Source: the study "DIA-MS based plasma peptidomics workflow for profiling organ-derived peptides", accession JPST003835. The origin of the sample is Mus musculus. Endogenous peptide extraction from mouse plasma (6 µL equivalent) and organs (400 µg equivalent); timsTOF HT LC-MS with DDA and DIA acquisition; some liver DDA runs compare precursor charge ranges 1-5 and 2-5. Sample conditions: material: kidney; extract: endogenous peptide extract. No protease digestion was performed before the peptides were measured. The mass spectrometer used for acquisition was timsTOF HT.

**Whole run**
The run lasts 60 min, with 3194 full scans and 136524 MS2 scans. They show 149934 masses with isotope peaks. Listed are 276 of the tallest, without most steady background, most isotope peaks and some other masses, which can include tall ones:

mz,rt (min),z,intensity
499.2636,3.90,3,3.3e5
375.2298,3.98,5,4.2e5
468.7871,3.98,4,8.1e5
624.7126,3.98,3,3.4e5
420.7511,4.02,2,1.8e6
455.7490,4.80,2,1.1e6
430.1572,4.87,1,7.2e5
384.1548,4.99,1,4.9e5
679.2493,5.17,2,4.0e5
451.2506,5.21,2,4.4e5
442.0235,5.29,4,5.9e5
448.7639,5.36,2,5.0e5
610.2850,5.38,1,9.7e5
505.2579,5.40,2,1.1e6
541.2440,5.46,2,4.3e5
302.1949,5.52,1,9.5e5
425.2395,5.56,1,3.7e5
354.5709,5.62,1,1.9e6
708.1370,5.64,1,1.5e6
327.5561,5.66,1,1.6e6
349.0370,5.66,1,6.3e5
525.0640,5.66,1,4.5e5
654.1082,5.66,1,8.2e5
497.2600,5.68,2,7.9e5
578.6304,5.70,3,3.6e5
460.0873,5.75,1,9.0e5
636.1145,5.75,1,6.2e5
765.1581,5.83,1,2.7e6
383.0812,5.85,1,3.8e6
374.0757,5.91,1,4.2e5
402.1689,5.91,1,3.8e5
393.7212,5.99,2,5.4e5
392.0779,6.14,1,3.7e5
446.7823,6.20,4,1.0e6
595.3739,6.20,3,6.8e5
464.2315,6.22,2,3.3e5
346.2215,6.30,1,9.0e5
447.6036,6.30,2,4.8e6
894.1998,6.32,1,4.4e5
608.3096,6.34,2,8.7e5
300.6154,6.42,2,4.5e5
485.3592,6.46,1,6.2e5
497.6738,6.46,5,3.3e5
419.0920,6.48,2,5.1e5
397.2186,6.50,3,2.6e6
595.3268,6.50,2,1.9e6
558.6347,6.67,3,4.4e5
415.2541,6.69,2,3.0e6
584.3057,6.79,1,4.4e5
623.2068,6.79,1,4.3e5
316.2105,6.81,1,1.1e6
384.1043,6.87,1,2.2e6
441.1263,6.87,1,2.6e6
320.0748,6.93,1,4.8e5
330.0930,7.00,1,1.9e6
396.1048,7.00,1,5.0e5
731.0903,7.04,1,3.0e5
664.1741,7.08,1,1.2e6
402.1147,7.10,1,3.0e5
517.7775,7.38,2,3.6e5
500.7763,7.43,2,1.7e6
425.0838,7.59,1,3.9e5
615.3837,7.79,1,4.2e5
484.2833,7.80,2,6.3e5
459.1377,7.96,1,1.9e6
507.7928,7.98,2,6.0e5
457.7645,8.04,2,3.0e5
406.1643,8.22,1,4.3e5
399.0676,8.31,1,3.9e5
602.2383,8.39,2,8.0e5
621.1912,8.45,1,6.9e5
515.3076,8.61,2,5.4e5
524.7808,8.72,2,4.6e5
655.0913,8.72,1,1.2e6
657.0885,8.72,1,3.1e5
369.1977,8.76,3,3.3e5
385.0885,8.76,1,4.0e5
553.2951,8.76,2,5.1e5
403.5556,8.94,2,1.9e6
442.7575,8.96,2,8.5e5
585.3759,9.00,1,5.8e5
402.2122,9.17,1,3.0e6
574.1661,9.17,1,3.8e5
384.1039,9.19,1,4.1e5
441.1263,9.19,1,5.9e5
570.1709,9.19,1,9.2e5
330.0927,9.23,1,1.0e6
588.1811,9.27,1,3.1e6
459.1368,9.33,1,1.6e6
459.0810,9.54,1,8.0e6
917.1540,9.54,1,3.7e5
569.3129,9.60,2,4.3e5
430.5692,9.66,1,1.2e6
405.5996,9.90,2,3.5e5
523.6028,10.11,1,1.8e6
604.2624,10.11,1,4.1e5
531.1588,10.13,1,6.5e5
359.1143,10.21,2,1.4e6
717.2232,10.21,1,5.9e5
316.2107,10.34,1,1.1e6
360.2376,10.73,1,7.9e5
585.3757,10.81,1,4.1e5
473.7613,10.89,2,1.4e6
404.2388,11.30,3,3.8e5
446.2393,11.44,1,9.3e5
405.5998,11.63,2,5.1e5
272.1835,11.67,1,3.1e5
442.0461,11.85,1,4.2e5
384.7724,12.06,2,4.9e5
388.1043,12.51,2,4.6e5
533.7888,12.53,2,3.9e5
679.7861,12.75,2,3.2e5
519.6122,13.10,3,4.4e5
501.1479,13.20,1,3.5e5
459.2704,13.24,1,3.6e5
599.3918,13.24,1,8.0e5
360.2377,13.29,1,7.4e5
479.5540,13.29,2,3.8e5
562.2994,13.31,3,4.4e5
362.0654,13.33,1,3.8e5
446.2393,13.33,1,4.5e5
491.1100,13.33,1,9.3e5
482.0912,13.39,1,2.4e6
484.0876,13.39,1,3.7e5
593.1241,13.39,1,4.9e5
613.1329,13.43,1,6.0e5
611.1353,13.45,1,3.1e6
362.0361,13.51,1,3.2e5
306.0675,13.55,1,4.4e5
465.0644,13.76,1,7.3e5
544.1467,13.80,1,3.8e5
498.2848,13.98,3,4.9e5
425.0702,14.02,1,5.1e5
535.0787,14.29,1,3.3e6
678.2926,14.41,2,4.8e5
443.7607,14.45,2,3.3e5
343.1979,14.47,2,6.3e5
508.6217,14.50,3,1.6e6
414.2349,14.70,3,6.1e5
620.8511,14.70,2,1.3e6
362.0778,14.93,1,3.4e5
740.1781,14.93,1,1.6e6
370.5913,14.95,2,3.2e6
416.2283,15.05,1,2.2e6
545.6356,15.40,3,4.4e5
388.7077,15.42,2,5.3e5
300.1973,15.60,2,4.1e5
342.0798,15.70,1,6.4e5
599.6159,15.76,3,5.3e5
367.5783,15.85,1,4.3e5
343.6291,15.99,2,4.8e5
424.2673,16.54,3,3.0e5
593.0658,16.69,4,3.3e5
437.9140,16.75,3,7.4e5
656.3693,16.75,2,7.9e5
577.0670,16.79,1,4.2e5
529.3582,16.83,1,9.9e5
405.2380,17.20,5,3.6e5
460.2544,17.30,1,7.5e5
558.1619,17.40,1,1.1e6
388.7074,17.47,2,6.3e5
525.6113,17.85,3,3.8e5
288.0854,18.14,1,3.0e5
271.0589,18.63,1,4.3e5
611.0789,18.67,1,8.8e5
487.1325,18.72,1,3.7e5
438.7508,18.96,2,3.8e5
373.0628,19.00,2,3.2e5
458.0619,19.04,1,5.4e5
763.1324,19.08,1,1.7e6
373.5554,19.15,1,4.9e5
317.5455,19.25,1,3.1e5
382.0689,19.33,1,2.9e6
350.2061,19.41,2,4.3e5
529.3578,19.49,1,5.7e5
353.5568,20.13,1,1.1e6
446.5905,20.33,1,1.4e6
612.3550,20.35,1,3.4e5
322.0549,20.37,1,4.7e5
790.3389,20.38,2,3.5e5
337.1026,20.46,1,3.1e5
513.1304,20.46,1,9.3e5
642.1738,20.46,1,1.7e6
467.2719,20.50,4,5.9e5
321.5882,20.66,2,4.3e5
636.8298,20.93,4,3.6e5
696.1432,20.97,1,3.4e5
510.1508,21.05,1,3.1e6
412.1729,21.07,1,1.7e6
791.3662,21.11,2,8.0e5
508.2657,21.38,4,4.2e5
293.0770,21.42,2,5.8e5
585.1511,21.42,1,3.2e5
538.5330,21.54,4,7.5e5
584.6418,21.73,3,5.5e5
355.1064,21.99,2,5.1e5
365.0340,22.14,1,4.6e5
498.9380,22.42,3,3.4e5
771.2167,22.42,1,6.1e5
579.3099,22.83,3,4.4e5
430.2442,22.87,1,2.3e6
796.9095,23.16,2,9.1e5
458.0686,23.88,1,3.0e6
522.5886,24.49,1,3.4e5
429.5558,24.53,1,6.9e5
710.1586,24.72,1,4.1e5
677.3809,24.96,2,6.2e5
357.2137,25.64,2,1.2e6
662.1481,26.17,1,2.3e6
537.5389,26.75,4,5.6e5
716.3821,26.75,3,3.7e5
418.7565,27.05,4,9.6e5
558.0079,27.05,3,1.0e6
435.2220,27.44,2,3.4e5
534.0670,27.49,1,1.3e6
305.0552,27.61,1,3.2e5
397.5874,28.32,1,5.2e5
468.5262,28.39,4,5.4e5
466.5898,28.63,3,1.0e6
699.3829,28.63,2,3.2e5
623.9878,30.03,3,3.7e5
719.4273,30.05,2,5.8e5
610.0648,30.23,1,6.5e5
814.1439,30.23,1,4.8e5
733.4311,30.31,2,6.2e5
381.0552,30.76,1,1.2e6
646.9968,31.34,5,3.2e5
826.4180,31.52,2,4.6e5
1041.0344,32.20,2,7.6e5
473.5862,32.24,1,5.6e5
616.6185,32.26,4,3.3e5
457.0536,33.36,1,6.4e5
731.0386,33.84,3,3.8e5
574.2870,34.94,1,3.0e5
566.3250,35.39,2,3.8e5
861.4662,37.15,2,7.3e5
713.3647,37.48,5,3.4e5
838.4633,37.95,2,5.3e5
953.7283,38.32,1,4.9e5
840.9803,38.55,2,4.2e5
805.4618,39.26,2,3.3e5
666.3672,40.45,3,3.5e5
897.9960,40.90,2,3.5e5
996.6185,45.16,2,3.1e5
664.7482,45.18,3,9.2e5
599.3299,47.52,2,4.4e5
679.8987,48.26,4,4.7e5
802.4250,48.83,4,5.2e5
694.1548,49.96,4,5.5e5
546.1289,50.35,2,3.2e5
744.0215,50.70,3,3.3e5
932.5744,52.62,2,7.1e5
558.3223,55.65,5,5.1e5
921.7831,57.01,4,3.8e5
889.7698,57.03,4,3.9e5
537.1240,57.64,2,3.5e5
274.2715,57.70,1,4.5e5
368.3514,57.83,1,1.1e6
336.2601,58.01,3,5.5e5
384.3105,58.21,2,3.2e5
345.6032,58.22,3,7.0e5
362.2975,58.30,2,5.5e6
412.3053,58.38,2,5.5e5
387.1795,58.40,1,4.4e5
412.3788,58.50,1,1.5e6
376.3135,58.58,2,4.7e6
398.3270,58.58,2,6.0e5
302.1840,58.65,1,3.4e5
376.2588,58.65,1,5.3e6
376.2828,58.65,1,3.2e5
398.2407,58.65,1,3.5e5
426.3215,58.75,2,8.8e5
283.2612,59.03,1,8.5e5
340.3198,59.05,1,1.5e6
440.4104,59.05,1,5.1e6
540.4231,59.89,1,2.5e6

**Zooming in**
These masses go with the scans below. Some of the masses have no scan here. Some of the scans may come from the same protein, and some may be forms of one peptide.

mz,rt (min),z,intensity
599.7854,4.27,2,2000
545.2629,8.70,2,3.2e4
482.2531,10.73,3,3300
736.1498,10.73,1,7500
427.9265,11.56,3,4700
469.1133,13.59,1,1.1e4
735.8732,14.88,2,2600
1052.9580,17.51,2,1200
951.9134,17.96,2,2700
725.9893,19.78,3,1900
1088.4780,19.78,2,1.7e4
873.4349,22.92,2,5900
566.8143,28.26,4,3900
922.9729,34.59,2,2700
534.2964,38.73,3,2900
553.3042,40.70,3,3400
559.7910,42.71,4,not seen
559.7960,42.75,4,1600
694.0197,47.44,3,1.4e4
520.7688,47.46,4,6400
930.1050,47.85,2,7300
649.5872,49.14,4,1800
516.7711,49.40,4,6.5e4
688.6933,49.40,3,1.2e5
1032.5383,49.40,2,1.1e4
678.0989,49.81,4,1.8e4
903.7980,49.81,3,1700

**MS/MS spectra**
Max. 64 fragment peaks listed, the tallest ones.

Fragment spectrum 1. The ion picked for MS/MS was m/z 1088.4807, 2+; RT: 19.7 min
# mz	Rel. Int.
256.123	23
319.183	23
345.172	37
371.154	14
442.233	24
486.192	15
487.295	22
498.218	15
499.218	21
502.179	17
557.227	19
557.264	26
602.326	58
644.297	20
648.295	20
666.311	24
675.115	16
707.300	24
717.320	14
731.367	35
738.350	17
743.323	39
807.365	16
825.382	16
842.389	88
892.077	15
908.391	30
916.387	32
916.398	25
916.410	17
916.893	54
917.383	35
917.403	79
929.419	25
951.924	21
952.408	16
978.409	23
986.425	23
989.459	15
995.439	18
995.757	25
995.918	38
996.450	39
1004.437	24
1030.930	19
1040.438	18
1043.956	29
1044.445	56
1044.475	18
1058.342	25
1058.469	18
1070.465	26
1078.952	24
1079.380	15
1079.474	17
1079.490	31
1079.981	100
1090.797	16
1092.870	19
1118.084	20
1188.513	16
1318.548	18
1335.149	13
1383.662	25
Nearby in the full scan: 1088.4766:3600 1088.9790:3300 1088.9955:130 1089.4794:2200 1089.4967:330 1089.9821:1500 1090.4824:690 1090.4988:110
Suggested sequence: VSSAPDDAVSEEEEEDQLRA
Estimated confidence: high, 99%
Source protein: Peroxisomal leader peptide-processing protease (Tysnd1, Q9DBA6)
Fragment assignments: 487.295 = y4, 602.326 = y5, 731.367 = y6, 989.459 = y8, 717.320 = y12(2+), 916.398 = y16(2+), 951.924 = y17(2+), 995.439 = y18(2+), 345.172 = b4, 442.233 = b5, 557.264 = b6, 743.323 = b8, 842.389 = b9, 929.419 = b10, 1058.469 = b11, 1043.956 = b19(2+), 986.425 = y18-H2O(2+), 1040.438 = b11-H2O, 1079.474 = precursor-H2O(2+), 1079.981 = precursor-NH3(2+), 371.154 = SAPD internal, 498.218 = PDDAV internal, 502.179 = EEDQ internal, 916.893 = y16(2+) 13C, 917.403 = y16(2+) 13C2

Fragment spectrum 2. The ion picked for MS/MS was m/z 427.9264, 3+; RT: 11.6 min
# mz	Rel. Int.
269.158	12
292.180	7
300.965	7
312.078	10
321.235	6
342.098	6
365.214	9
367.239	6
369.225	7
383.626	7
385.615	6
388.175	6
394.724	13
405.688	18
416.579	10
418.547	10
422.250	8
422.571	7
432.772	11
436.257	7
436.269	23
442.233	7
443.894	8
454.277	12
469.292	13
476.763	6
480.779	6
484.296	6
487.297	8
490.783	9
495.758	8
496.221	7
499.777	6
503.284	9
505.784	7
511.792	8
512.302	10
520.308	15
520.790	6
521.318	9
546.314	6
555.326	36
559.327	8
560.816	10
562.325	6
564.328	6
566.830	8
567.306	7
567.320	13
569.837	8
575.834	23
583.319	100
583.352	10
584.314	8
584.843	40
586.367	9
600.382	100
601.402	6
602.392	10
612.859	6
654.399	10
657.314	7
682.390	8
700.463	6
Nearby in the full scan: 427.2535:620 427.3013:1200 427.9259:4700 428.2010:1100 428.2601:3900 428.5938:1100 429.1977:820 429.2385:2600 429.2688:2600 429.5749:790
Suggested sequence: RPLSEVPRSKL
Estimated confidence: high, 99%
Source protein: Peroxisomal leader peptide-processing protease (Tysnd1, Q9DBA6)
Fragment assignments: 600.382 = y5, 367.239 = b3, 454.277 = b4, 583.319 = b5, 682.390 = b6, 511.792 = b9(2+), 575.834 = b10(2+), 583.352 = y5-NH3, 292.180 = y5-NH3(2+), 436.269 = b4-H2O, 503.284 = b9-NH3(2+), 566.830 = b10-H2O(2+), 567.320 = b10-NH3(2+), 555.326 = a5, 422.250 = precursor-NH3(3+)

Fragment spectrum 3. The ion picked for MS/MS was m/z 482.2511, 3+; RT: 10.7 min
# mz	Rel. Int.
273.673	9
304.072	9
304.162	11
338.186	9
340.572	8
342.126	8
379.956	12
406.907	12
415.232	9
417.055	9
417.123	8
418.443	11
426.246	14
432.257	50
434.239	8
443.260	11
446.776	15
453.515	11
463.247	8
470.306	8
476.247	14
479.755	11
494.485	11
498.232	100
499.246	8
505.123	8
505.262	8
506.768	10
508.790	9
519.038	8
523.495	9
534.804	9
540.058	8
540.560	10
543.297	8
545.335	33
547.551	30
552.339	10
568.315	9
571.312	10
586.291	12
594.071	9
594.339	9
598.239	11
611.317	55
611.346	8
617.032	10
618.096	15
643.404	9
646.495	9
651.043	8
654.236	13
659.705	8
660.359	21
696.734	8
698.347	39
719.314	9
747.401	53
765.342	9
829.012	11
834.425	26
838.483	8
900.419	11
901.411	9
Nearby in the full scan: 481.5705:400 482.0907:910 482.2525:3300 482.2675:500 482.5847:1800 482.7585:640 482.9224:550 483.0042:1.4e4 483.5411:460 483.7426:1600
Suggested sequence: REPDLSSDIKER
Estimated confidence: high, 99%
Source protein: Major urinary protein 11 (Mup11, P04938) (or a close relative)
Fragment assignments: 304.162 = y2, 432.257 = y3, 545.335 = y4, 747.401 = y6, 834.425 = y7, 498.232 = b4, 611.317 = b5, 698.347 = b6, 900.419 = b8, 415.232 = y3-NH3, 476.247 = precursor-H2O(3+)

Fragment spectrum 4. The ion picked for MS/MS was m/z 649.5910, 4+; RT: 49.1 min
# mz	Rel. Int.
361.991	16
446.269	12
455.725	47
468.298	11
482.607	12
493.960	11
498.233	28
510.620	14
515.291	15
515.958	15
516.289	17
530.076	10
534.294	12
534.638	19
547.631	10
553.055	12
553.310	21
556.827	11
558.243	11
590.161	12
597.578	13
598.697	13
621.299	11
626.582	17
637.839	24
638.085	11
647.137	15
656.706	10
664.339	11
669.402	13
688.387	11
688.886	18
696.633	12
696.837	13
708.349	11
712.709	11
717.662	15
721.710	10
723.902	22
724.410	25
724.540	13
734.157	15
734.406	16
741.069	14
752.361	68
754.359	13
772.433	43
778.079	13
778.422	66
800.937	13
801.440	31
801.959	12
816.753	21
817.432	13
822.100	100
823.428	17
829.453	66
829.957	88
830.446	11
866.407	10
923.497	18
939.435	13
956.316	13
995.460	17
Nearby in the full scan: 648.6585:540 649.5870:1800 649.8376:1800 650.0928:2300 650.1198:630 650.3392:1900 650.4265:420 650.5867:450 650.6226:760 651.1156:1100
Suggested sequence: MMLRGYWGGPAFLRKLFHLGMN
Estimated confidence: fairly high, 90%
Source protein: Sulfide:quinone oxidoreductase, mitochondrial (Sqor, Q9R112)
Fragment assignments: 688.387 = y11(2+), 723.902 = y12(2+), 772.433 = y13(2+), 515.291 = y13(3+), 800.937 = y14(2+), 534.294 = y14(3+), 829.453 = y15(2+), 553.310 = y15(3+), 778.422 = y20(3+), 822.100 = y21(3+), 752.361 = b6, 995.460 = b8, 498.233 = b8(2+), 778.079 = b20(3+), 688.886 = y11(2+) 13C, 724.410 = y12(2+) 13C, 829.957 = y15(2+) 13C

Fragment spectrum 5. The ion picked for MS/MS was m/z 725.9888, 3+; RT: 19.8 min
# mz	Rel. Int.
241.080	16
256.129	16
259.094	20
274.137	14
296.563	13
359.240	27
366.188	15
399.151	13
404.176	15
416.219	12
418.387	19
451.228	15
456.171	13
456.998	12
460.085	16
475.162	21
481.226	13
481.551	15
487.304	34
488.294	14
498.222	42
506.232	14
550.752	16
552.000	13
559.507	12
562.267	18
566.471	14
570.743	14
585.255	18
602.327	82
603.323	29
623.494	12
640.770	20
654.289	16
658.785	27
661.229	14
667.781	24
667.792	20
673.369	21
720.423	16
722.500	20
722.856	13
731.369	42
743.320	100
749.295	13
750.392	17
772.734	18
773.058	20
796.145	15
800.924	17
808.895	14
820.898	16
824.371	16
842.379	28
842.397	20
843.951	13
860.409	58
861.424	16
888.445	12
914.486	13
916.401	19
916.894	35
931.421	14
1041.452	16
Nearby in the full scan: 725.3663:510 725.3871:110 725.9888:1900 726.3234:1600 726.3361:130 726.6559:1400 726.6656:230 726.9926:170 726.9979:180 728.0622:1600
Same neutral mass as scan 1, at another charge and at about the same time. Shared peaks include that scan's b8, b9, y4, y5, y6 and y16(2+).
Suggested sequence: VSSAPDDAVSEEEEEDQLRA
Estimated confidence: fairly high, 90%
Source protein: Peroxisomal leader peptide-processing protease (Tysnd1, Q9DBA6)
Fragment assignments: 359.240 = y3, 487.304 = y4, 602.327 = y5, 731.369 = y6, 366.188 = y6(2+), 860.409 = y7, 667.792 = y11(2+), 916.401 = y16(2+), 274.137 = b3, 743.320 = b8, 842.397 = b9, 550.752 = y9-H2O(2+), 658.785 = y11-H2O(2+), 256.129 = b3-H2O, 824.371 = b9-H2O, 399.151 = APDD internal, 498.222 = PDDAV internal, 585.255 = PDDAVS internal

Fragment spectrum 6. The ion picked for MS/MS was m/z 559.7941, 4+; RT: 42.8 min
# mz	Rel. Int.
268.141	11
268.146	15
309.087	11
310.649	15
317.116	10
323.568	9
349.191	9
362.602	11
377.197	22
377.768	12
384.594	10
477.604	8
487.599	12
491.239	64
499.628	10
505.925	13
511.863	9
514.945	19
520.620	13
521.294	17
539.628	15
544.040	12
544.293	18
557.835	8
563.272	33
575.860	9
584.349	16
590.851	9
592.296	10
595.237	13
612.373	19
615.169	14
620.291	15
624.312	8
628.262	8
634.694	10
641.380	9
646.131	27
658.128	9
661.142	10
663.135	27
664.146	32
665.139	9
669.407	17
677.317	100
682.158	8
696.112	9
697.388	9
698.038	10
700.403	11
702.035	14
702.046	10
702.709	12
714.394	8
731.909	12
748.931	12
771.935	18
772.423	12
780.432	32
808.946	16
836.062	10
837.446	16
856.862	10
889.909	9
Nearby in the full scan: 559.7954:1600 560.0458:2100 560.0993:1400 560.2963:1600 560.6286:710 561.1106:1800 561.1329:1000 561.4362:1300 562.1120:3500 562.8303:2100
Suggested sequence: RGYWGGPAFLRKLFHLGM(ox)N
Estimated confidence: fairly high, 90%
Source protein: Sulfide:quinone oxidoreductase, mitochondrial (Sqor, Q9R112)
Fragment assignments: 731.909 = y12(2+), 780.432 = y13(2+), 520.620 = y13(3+), 808.946 = y14(2+), 539.628 = y14(3+), 837.446 = y15(2+), 377.197 = b3, 563.272 = b4, 620.291 = b5, 310.649 = b5(2+), 677.317 = b6, 702.035 = b18(3+), 592.296 = a5

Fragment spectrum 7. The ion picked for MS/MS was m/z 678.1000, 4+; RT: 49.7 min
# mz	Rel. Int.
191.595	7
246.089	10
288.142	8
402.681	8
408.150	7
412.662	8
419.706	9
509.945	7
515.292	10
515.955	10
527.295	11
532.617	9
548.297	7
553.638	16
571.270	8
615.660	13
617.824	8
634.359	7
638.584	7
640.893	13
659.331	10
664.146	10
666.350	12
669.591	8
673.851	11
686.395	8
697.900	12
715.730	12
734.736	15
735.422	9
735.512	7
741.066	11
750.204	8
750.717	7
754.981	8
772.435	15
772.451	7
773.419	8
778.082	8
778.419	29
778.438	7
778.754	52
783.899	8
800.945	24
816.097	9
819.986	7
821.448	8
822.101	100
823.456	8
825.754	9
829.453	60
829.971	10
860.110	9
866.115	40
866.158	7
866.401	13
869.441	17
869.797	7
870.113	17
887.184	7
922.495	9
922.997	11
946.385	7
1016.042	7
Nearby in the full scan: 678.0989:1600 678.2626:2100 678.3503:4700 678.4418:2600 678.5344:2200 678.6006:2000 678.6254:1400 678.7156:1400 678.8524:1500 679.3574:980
Against scan 4, this peptide measures about 114.04 Da heavier. Shared peaks include scan 4's y13(2+), y13(3+), y14(2+), y15(2+), y20(3+) and y21(3+). Moved by the same mass, divided by the ion's charge: scan 4's b6 to 866.401 (b7 here), b20(3+) to 816.097 (b21(3+) here).
Suggested sequence: NMMLRGYWGGPAFLRKLFHLGMN
Estimated confidence: fairly high, 90%
Source protein: Sulfide:quinone oxidoreductase, mitochondrial (Sqor, Q9R112)
Fragment assignments: 571.270 = y5, 772.435 = y13(2+), 515.292 = y13(3+), 800.945 = y14(2+), 829.453 = y15(2+), 922.495 = y16(2+), 778.419 = y20(3+), 822.101 = y21(3+), 246.089 = b2, 866.401 = b7, 816.097 = b21(3+), 673.851 = precursor-NH3(4+), 778.754 = y20(3+) 13C, 922.997 = y16(2+) 13C

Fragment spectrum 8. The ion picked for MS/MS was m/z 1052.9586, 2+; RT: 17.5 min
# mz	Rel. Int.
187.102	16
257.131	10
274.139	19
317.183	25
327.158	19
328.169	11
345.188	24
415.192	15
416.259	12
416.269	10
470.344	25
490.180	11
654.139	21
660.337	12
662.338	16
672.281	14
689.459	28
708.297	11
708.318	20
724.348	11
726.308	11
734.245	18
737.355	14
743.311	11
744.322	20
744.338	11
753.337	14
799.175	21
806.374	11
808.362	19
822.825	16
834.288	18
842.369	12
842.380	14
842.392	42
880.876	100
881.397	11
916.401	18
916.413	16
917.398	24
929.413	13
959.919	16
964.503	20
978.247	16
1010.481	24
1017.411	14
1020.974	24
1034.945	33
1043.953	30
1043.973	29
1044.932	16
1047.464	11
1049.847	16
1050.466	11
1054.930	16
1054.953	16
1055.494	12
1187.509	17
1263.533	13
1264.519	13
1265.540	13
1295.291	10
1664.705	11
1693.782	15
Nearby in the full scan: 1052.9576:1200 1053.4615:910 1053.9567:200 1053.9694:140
Compared with scan 5, this peptide measures about 71.04 Da lighter. The peaks in common include scan 5's b3, b8 and b9. Moved by the same mass, divided by the ion's charge: that scan's y4 to 416.259 (y3 here), y6 to 660.337 (y5 here), y16(2+) to 880.876 (y15(2+) here).
Suggested sequence: VSSAPDDAVSEEEEEDQLR
Estimated confidence: high, 99%
Source protein: Peroxisomal leader peptide-processing protease (Tysnd1, Q9DBA6)
Fragment assignments: 416.259 = y3, 660.337 = y5, 1047.464 = y8, 1263.533 = y10, 880.876 = y15(2+), 916.401 = y16(2+), 959.919 = y17(2+), 274.139 = b3, 672.281 = b7, 743.311 = b8, 842.392 = b9, 929.413 = b10, 1187.509 = b12, 708.318 = y12-H2O(2+), 1043.953 = precursor-H2O(2+)

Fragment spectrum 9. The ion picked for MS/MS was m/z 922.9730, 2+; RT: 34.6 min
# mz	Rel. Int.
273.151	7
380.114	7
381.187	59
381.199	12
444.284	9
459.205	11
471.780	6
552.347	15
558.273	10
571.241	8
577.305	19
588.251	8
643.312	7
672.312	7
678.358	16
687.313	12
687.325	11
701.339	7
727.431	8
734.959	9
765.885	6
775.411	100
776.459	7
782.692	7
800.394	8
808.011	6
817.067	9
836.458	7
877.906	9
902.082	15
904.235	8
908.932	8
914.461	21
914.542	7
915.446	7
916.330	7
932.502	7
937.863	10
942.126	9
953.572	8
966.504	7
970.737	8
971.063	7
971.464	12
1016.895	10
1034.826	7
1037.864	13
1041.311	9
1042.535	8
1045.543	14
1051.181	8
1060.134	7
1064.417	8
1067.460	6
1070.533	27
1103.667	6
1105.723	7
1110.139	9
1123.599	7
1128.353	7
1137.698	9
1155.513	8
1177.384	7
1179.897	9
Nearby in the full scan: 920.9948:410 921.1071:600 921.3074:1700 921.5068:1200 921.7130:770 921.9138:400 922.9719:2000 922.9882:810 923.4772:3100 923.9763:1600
Suggested sequence: VSLEEELNGVPTPVPAGH
Estimated confidence: high, 99%
Source protein: Peroxisomal leader peptide-processing protease (Tysnd1, Q9DBA6)
Fragment assignments: 381.187 = y4, 577.305 = y6, 678.358 = y7, 775.411 = y8, 1045.543 = y11, 558.273 = b5, 687.325 = b6, 800.394 = b7, 914.461 = b8, 971.464 = b9, 1070.533 = b10, 1042.535 = a10, 459.205 = SLEE internal

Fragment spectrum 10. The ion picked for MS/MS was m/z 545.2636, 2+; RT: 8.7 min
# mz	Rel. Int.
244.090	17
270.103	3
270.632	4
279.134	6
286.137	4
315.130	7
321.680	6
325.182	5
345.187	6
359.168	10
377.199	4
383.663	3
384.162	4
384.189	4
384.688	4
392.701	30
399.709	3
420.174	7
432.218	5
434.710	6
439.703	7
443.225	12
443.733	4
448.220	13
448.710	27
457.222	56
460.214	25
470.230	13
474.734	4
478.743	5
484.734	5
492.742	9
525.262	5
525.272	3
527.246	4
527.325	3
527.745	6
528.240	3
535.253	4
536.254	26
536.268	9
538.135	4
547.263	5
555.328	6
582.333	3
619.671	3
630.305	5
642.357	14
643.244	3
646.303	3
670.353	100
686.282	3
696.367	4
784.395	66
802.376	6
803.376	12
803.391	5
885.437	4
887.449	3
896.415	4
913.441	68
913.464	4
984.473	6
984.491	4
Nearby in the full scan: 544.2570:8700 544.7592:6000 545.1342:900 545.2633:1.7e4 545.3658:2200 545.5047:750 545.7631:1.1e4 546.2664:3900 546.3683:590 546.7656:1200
Suggested sequence: DSRTPINEAS
Estimated confidence: high, 99%
Source protein: Solute carrier family 35 member F6 (Slc35f6, Q8VE96)
Fragment assignments: 420.174 = y4, 630.305 = y6, 887.449 = y8, 359.168 = b3, 460.214 = b4, 279.134 = b5(2+), 670.353 = b6, 784.395 = b7, 392.701 = b7(2+), 913.441 = b8, 457.222 = b8(2+), 984.473 = b9, 492.742 = b9(2+), 478.743 = y9-H2O(2+), 384.189 = b7-NH3(2+), 896.415 = b8-NH3, 448.220 = b8-H2O(2+), 448.710 = b8-NH3(2+), 432.218 = a4, 642.357 = a6, 536.254 = precursor-H2O(2+), 315.130 = NEA internal, 345.187 = SRT internal

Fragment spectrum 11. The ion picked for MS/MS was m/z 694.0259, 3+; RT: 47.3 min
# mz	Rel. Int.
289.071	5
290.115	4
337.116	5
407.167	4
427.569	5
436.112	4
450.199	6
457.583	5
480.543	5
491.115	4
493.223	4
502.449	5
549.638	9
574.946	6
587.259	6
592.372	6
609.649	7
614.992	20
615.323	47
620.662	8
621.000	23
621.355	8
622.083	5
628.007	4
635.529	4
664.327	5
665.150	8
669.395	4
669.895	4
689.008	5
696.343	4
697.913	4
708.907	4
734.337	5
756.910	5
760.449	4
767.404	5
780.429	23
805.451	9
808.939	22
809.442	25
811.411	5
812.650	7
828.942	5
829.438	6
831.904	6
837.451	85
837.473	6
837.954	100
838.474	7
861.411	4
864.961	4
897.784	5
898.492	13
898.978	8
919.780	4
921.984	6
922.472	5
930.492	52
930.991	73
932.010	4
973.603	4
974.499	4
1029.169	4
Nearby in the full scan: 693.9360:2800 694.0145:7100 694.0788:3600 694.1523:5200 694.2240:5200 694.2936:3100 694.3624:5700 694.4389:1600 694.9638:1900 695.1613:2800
Compared with scan 6, the neutral mass is about 156.09 Da lighter. Shared peaks include scan 6's y13(2+), y14(2+) and y15(2+).
Suggested sequence: GYWGGPAFLRKLFHLGM(ox)N
Estimated confidence: high, 99%
Source protein: Sulfide:quinone oxidoreductase, mitochondrial (Sqor, Q9R112)
Fragment assignments: 337.116 = y3, 450.199 = y4, 587.259 = y5, 734.337 = y6, 780.429 = y13(2+), 808.939 = y14(2+), 837.451 = y15(2+), 930.492 = y16(2+), 620.662 = y16(3+), 407.167 = b3, 974.499 = b17(2+), 805.451 = y15-CH4SO(2+), 828.942 = y15-NH3(2+), 898.492 = y16-CH4SO(2+), 921.984 = y16-NH3(2+), 809.442 = y14(2+) 13C, 829.438 = y15-NH3(2+) 13C, 837.954 = y15(2+) 13C, 930.991 = y16(2+) 13C

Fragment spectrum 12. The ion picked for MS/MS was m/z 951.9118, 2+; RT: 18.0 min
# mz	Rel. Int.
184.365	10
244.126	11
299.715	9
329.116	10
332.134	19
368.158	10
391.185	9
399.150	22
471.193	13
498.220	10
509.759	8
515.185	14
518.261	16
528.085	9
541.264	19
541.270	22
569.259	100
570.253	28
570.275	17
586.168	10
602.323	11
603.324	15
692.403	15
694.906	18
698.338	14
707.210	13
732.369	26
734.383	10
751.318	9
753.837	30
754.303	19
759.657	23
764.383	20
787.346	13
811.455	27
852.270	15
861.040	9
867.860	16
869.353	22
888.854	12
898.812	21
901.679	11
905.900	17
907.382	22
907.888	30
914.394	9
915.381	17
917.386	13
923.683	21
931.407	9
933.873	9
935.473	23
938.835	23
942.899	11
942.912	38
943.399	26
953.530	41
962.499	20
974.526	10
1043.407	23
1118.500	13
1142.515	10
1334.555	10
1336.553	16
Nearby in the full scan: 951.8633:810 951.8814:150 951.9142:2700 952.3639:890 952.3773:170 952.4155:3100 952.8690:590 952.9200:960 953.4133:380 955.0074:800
Against scan 1, the neutral mass is about 273.14 Da lighter. Shared peaks include scan 1's y5. Shifted by that mass, divided by the ion's charge: that scan's b9 to 569.259 (b6 here), b19(2+) to 907.382 (b16(2+) here).
Suggested sequence: APDDAVSEEEEEDQLRA
Estimated confidence: low, 55%
Source protein: Peroxisomal leader peptide-processing protease (Tysnd1, Q9DBA6), if the peptide is right
Fragment assignments: 602.323 = y5, 1118.500 = y9, 1334.555 = y11, 867.860 = y15(2+), 399.150 = b4, 569.259 = b6, 1043.407 = b10, 907.382 = b16(2+), 907.888 = y16-NH3(2+), 942.912 = precursor-H2O(2+), 943.399 = precursor-NH3(2+)

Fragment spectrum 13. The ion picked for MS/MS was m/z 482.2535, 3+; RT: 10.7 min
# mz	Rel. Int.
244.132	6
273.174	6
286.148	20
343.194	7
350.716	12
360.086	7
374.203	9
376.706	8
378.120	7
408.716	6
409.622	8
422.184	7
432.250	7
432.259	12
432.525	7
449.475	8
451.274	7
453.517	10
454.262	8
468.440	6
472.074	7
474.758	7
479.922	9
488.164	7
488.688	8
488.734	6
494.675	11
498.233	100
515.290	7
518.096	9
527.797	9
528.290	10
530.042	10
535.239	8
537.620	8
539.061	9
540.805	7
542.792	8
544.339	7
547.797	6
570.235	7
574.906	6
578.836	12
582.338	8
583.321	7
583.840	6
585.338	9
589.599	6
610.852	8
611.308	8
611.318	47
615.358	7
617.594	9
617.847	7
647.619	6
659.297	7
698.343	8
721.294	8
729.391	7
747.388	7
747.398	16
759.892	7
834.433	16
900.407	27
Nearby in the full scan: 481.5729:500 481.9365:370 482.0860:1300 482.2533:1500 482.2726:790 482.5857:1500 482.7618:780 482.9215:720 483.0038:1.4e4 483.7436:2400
Same precursor as scan 3 and at about the same time. The peaks in common include that scan's b4, b5, b6, b8, y3, y6 and y7.
Suggested sequence: REPDLSSDIKER
Estimated confidence: high, 99%
Source protein: Major urinary protein 11 (Mup11, P04938) (or a close relative)
Fragment assignments: 432.259 = y3, 273.174 = y4(2+), 747.398 = y6, 374.203 = y6(2+), 834.433 = y7, 286.148 = b2, 498.233 = b4, 611.318 = b5, 698.343 = b6, 900.407 = b8, 729.391 = y6-H2O, 408.716 = y7-H2O(2+), 583.321 = a5

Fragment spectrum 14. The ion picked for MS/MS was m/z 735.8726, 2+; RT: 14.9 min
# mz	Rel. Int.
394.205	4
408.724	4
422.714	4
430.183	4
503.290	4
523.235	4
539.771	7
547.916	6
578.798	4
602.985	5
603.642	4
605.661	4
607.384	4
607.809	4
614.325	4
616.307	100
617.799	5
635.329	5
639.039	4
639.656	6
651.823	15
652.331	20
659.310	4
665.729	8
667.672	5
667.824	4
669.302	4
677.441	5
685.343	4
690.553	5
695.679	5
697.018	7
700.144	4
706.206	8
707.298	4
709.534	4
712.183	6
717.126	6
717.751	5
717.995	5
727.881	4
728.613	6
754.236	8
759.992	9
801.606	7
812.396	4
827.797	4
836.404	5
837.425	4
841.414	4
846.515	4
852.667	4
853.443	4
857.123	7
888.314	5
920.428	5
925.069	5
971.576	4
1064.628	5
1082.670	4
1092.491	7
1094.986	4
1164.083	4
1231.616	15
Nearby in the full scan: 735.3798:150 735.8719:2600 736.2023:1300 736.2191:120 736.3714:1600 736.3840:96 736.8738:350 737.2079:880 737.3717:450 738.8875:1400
Suggested sequence: APAPGPGSGSTGPRVY
Estimated confidence: very low, 30%
Source protein: Protein phosphatase 1 regulatory subunit 14B (Ppp1r14b, Q62084), if the peptide is right
Fragment assignments: 1231.616 = y13, 616.307 = y13(2+), 651.823 = y14(2+), 394.205 = b5, 652.331 = y14(2+) 13C

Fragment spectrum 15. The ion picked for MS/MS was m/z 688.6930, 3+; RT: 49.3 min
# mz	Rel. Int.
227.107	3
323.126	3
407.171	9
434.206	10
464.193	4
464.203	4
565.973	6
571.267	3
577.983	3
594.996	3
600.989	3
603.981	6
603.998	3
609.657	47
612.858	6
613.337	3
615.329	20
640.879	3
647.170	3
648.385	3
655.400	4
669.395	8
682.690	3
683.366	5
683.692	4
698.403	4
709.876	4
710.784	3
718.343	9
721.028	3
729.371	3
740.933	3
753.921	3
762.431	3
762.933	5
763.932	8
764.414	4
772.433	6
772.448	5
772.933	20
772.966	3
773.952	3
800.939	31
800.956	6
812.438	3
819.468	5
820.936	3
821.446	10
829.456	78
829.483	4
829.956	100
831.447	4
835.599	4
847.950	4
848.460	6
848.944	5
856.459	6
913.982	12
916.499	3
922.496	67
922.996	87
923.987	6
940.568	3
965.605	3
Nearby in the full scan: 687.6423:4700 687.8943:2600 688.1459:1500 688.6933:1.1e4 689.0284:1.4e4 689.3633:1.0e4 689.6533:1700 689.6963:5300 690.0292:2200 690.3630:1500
Compared with scan 11, the neutral mass is about 16.00 Da lighter. Recurring here: that scan's b3. Shifted by that mass, divided by the ion's charge: scan 11's y4 to 434.206, y5 to 571.267, y6 to 718.343, y13(2+) to 772.433, y14(2+) to 800.939.
Suggested sequence: GYWGGPAFLRKLFHLGMN
Estimated confidence: fairly high, 90%
Source protein: Sulfide:quinone oxidoreductase, mitochondrial (Sqor, Q9R112)
Fragment assignments: 434.206 = y4, 571.267 = y5, 718.343 = y6, 772.433 = y13(2+), 800.939 = y14(2+), 829.456 = y15(2+), 922.496 = y16(2+), 615.329 = y16(3+), 407.171 = b3, 464.193 = b4, 820.936 = y15-NH3(2+), 913.982 = y16-NH3(2+), 682.690 = precursor-H2O(3+), 829.956 = y15(2+) 13C, 922.996 = y16(2+) 13C

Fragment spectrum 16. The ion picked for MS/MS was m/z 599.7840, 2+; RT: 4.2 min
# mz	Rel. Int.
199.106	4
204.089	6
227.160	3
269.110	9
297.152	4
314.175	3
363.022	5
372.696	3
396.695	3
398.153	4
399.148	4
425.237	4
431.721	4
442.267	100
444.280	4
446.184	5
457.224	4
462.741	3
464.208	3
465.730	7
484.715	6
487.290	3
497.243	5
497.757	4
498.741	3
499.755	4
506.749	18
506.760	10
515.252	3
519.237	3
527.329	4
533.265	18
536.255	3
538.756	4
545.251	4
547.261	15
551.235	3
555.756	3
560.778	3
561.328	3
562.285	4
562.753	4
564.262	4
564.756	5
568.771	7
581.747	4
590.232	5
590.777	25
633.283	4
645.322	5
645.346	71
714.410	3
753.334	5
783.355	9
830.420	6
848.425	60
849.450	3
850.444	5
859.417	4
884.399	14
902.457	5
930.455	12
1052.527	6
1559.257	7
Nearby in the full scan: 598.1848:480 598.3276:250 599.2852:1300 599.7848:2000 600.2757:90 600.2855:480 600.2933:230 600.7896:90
Suggested sequence: ADKTEKAGEYS
Estimated confidence: high, 99%
Source protein: Major urinary protein 11 (Mup11, P04938) (or a close relative)
Fragment assignments: 269.110 = y2, 398.153 = y3, 783.355 = y7, 884.399 = y8, 506.749 = y9(2+), 564.262 = y10(2+), 545.251 = b5, 372.696 = b7(2+), 930.455 = b9, 465.730 = b9(2+), 547.261 = b10(2+), 555.756 = y10-NH3(2+), 297.152 = b3-H2O, 457.224 = b9-NH3(2+), 538.756 = b10-NH3(2+), 902.457 = a9, 590.777 = precursor-H2O(2+)

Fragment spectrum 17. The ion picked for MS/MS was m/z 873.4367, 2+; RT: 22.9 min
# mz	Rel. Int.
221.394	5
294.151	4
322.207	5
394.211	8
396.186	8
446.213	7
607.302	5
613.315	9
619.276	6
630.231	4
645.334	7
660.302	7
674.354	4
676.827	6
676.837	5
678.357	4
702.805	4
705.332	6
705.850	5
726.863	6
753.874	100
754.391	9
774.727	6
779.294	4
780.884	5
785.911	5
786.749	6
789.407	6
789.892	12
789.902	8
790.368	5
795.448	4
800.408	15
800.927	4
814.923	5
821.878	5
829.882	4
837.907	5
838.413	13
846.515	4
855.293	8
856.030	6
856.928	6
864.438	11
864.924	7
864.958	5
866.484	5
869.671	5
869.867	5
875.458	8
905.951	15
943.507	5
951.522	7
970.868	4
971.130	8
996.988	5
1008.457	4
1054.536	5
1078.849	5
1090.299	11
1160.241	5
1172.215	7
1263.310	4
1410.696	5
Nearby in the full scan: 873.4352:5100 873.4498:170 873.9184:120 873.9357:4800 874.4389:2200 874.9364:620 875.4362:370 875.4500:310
Suggested sequence: APAPGPGSGSTGPRVYFQ
Estimated confidence: fairly high, 90%
Source protein: Protein phosphatase 1 regulatory subunit 14B (Ppp1r14b, Q62084)
Fragment assignments: 1054.536 = y9, 676.837 = y13(2+), 753.874 = y15(2+), 837.907 = y17(2+), 394.211 = b5, 645.334 = b15(2+), 726.863 = b16(2+), 800.408 = b17(2+), 780.884 = y16-NH3(2+), 864.438 = precursor-H2O(2+), 864.924 = precursor-NH3(2+)

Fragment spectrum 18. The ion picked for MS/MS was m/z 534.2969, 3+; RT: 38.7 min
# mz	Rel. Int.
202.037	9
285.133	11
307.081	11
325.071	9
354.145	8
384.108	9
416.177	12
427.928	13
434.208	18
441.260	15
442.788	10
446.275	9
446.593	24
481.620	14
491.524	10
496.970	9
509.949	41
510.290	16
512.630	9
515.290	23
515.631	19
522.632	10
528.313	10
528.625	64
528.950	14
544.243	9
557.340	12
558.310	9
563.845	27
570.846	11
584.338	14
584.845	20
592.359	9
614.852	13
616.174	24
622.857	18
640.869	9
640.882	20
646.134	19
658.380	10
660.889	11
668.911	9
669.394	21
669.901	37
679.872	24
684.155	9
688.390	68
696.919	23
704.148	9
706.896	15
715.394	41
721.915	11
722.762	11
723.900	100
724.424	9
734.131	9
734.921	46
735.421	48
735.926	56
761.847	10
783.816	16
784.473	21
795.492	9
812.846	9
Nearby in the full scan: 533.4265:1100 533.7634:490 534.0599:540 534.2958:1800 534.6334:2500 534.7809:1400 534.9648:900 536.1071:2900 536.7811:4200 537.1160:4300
Relative to scan 4, the neutral mass is about 994.47 Da lighter. The peaks in common include scan 4's y11(2+), y12(2+) and y13(3+).
Suggested sequence: GPAFLRKLFHLGMN
Estimated confidence: high, 99%
Source protein: Sulfide:quinone oxidoreductase, mitochondrial (Sqor, Q9R112)
Fragment assignments: 434.208 = y4, 558.310 = y9(2+), 614.852 = y10(2+), 688.390 = y11(2+), 723.900 = y12(2+), 515.290 = y13(3+), 584.338 = b10(2+), 640.882 = b11(2+), 669.394 = b12(2+), 734.921 = b13(2+), 679.872 = y11-NH3(2+), 715.394 = y12-NH3(2+), 660.889 = b12-NH3(2+), 528.625 = precursor-NH3(3+), 735.421 = b13(2+) 13C, 735.926 = b13(2+) 13C2

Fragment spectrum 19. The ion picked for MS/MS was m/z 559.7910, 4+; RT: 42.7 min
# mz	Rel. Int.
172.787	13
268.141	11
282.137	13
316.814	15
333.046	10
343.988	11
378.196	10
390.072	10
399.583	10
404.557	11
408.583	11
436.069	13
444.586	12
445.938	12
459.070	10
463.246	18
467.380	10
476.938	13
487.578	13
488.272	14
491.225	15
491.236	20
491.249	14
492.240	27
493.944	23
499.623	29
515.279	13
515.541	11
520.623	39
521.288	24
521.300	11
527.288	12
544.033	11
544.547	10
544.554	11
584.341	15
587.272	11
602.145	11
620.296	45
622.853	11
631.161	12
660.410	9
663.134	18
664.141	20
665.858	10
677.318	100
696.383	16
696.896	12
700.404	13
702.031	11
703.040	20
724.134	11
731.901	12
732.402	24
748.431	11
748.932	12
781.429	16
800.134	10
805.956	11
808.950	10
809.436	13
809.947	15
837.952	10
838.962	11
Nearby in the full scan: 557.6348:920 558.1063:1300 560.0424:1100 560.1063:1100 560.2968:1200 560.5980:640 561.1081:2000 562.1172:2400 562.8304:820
Same precursor as scan 6 and at about the same time. Recurring here: that scan's b5, b6, b18(3+), y12(2+), y13(3+) and y14(2+).
Suggested sequence: RGYWGGPAFLRKLFHLGM(ox)N
Estimated confidence: fairly high, 90%
Source protein: Sulfide:quinone oxidoreductase, mitochondrial (Sqor, Q9R112)
Fragment assignments: 587.272 = y5, 622.853 = y10(2+), 696.383 = y11(2+), 731.901 = y12(2+), 488.272 = y12(3+), 520.623 = y13(3+), 808.950 = y14(2+), 282.137 = b4(2+), 620.296 = b5, 677.318 = b6, 702.031 = b18(3+)

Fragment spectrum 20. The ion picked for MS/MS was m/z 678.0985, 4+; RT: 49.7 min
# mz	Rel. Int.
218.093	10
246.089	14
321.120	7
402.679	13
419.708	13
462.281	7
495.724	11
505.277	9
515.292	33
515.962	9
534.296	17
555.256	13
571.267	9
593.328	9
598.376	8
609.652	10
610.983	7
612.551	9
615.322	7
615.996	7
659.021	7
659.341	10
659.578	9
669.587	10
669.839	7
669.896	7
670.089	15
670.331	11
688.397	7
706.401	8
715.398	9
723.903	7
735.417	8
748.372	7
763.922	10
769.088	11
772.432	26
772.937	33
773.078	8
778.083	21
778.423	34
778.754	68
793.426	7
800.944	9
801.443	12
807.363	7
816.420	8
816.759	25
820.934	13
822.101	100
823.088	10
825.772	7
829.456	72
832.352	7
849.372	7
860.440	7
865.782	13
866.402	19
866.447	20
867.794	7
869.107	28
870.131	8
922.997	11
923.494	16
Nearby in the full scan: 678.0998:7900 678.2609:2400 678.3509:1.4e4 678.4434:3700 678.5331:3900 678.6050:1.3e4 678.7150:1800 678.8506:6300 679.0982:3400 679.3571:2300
Same precursor as scan 7 and at about the same time. The peaks in common include scan 7's b7, y5, y13(2+), y13(3+), y14(2+), y15(2+), y20(3+) and y21(3+).
Suggested sequence: NMMLRGYWGGPAFLRKLFHLGMN
Estimated confidence: high, 99%
Source protein: Sulfide:quinone oxidoreductase, mitochondrial (Sqor, Q9R112)
Fragment assignments: 321.120 = y3, 571.267 = y5, 723.903 = y12(2+), 772.432 = y13(2+), 515.292 = y13(3+), 800.944 = y14(2+), 534.296 = y14(3+), 829.456 = y15(2+), 778.423 = y20(3+), 822.101 = y21(3+), 865.782 = y22(3+), 246.089 = b2, 866.402 = b7, 555.256 = b9(2+), 715.398 = y12-NH3(2+), 763.922 = y13-NH3(2+), 820.934 = y15-NH3(2+), 849.372 = b7-NH3, 218.093 = a2, 772.937 = y13(2+) 13C, 778.754 = y20(3+) 13C, 801.443 = y14(2+) 13C

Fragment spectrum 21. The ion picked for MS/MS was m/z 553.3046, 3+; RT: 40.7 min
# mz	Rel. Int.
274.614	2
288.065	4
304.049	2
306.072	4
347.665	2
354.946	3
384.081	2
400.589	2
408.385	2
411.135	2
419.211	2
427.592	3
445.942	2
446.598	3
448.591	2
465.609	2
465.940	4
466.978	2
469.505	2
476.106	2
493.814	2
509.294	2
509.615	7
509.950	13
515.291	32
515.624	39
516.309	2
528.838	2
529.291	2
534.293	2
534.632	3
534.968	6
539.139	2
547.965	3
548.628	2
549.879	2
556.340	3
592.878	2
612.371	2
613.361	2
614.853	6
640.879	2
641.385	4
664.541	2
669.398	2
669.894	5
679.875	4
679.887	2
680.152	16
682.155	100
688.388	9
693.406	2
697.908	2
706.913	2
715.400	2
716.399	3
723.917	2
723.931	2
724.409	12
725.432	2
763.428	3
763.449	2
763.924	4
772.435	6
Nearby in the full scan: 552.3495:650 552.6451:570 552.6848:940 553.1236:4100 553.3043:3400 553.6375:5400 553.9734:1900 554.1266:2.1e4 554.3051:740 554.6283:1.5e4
Compared with scan 18, this peptide measures about 57.02 Da heavier. Recurring here: scan 18's y10(2+), y11(2+) and y13(3+). Moved by the same mass, divided by the ion's charge: scan 18's b11(2+) to 669.398 (b12(2+) here), b12(2+) to 697.908 (b13(2+) here), b13(2+) to 763.428 (b14(2+) here).
Suggested sequence: GGPAFLRKLFHLGMN
Estimated confidence: fairly high, 90%
Source protein: Sulfide:quinone oxidoreductase, mitochondrial (Sqor, Q9R112)
Fragment assignments: 614.853 = y10(2+), 688.388 = y11(2+), 772.435 = y13(2+), 515.291 = y13(3+), 669.398 = b12(2+), 697.908 = b13(2+), 763.428 = b14(2+), 679.875 = y11-NH3(2+), 715.400 = y12-NH3(2+), 763.924 = y13-NH3(2+), 515.624 = y13(3+) 13C

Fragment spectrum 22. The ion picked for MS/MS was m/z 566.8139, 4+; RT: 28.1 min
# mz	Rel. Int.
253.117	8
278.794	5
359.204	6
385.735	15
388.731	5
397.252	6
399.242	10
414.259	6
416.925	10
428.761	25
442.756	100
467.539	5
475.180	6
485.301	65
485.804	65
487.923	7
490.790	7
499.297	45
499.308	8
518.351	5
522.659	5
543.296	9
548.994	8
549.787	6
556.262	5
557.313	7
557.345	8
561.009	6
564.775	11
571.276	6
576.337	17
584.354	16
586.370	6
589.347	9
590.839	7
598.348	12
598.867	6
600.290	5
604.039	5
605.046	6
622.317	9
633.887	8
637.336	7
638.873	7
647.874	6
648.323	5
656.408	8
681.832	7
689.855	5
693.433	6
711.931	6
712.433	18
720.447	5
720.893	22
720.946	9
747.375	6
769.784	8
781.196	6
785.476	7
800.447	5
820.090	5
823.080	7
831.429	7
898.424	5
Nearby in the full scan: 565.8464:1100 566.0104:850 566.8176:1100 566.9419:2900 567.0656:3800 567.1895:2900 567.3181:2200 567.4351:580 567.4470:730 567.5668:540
Suggested sequence: unknown

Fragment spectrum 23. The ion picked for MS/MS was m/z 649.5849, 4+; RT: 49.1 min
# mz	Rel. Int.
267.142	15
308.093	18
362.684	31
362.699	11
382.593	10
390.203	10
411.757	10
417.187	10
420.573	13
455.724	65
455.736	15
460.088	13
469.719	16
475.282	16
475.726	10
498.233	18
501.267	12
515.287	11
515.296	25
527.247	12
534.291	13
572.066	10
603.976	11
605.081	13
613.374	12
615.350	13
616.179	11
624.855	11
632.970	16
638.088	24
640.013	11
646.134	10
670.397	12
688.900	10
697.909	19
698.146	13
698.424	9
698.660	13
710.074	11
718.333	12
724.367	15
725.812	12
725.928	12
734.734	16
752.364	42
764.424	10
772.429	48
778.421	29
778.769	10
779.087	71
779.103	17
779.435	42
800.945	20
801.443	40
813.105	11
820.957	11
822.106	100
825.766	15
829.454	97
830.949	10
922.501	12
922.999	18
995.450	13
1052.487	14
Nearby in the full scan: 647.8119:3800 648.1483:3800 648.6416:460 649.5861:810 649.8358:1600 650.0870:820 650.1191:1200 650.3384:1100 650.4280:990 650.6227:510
Same precursor as scan 4 and at about the same time. Recurring here: that scan's b8(2+), y13(2+), y13(3+), y14(2+), y14(3+), y15(2+), y20(3+) and y21(3+).
Suggested sequence: MMLRGYWGGPAFLRKLFHLGMN
Estimated confidence: fairly high, 90%
Source protein: Sulfide:quinone oxidoreductase, mitochondrial (Sqor, Q9R112)
Fragment assignments: 718.333 = y6, 772.429 = y13(2+), 515.287 = y13(3+), 800.945 = y14(2+), 534.291 = y14(3+), 829.454 = y15(2+), 922.501 = y16(2+), 778.421 = y20(3+), 822.106 = y21(3+), 752.364 = b6, 469.719 = b7(2+), 995.450 = b8, 498.233 = b8(2+), 1052.487 = b9, 417.187 = y4-NH3, 724.367 = a6, 922.999 = y16(2+) 13C

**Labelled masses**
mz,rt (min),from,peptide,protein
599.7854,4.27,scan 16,ADKTEKAGEYS,Mup11 (or a close relative)
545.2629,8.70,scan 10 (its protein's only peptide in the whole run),DSRTPINEAS,Slc35f6 (rests on one peptide)
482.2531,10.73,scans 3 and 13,REPDLSSDIKER,Mup11 (or a close relative)
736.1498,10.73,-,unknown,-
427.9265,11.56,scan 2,RPLSEVPRSKL,Tysnd1
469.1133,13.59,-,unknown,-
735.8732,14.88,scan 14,APAPGPGSGSTGPRVY (only a guess),"Ppp1r14b, if the peptide is right"
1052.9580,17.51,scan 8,VSSAPDDAVSEEEEEDQLR,Tysnd1
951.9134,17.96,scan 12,APDDAVSEEEEEDQLRA (uncertain),"Tysnd1, if the peptide is right"
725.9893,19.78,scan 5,VSSAPDDAVSEEEEEDQLRA,Tysnd1
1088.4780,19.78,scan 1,VSSAPDDAVSEEEEEDQLRA,Tysnd1
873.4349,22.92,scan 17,APAPGPGSGSTGPRVYFQ,Ppp1r14b
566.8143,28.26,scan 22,unknown,-
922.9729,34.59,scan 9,VSLEEELNGVPTPVPAGH,Tysnd1
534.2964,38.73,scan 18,GPAFLRKLFHLGMN,Sqor
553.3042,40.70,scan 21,GGPAFLRKLFHLGMN,Sqor
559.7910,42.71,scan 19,RGYWGGPAFLRKLFHLGM(ox)N,Sqor
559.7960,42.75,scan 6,RGYWGGPAFLRKLFHLGM(ox)N,Sqor
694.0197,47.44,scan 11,GYWGGPAFLRKLFHLGM(ox)N,Sqor
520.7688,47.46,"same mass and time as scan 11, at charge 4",GYWGGPAFLRKLFHLGM(ox)N,Sqor
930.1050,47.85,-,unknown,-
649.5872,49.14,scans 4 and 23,MMLRGYWGGPAFLRKLFHLGMN,Sqor
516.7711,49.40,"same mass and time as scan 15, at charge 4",GYWGGPAFLRKLFHLGMN,Sqor
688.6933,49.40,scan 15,GYWGGPAFLRKLFHLGMN,Sqor
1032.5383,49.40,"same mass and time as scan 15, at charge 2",GYWGGPAFLRKLFHLGMN,Sqor
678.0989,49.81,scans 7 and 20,NMMLRGYWGGPAFLRKLFHLGMN,Sqor
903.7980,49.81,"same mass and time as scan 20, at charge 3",NMMLRGYWGGPAFLRKLFHLGMN,Sqor

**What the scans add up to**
- Scans 1, 2, 5, 8 and 9: 4 peptides of Peroxisomal leader peptide-processing protease (Tysnd1, Q9DBA6). These scans cover residues 164-183, 414-431 and 558-568 of its 568 residues. Scan 12 may belong here too.
- Scans 3, 13 and 16: 2 peptides of Major urinary protein 11 (Mup11, P04938). These scans cover residues 90-100 and 141-152 of its 181 residues. Each could also come from a close relative.
- Scans 4, 6, 7, 11, 15, 18, 19, 20, 21 and 23: 6 peptides of Sulfide:quinone oxidoreductase, mitochondrial (Sqor, Q9R112). These scans cover residues 428-450 of its 450 residues.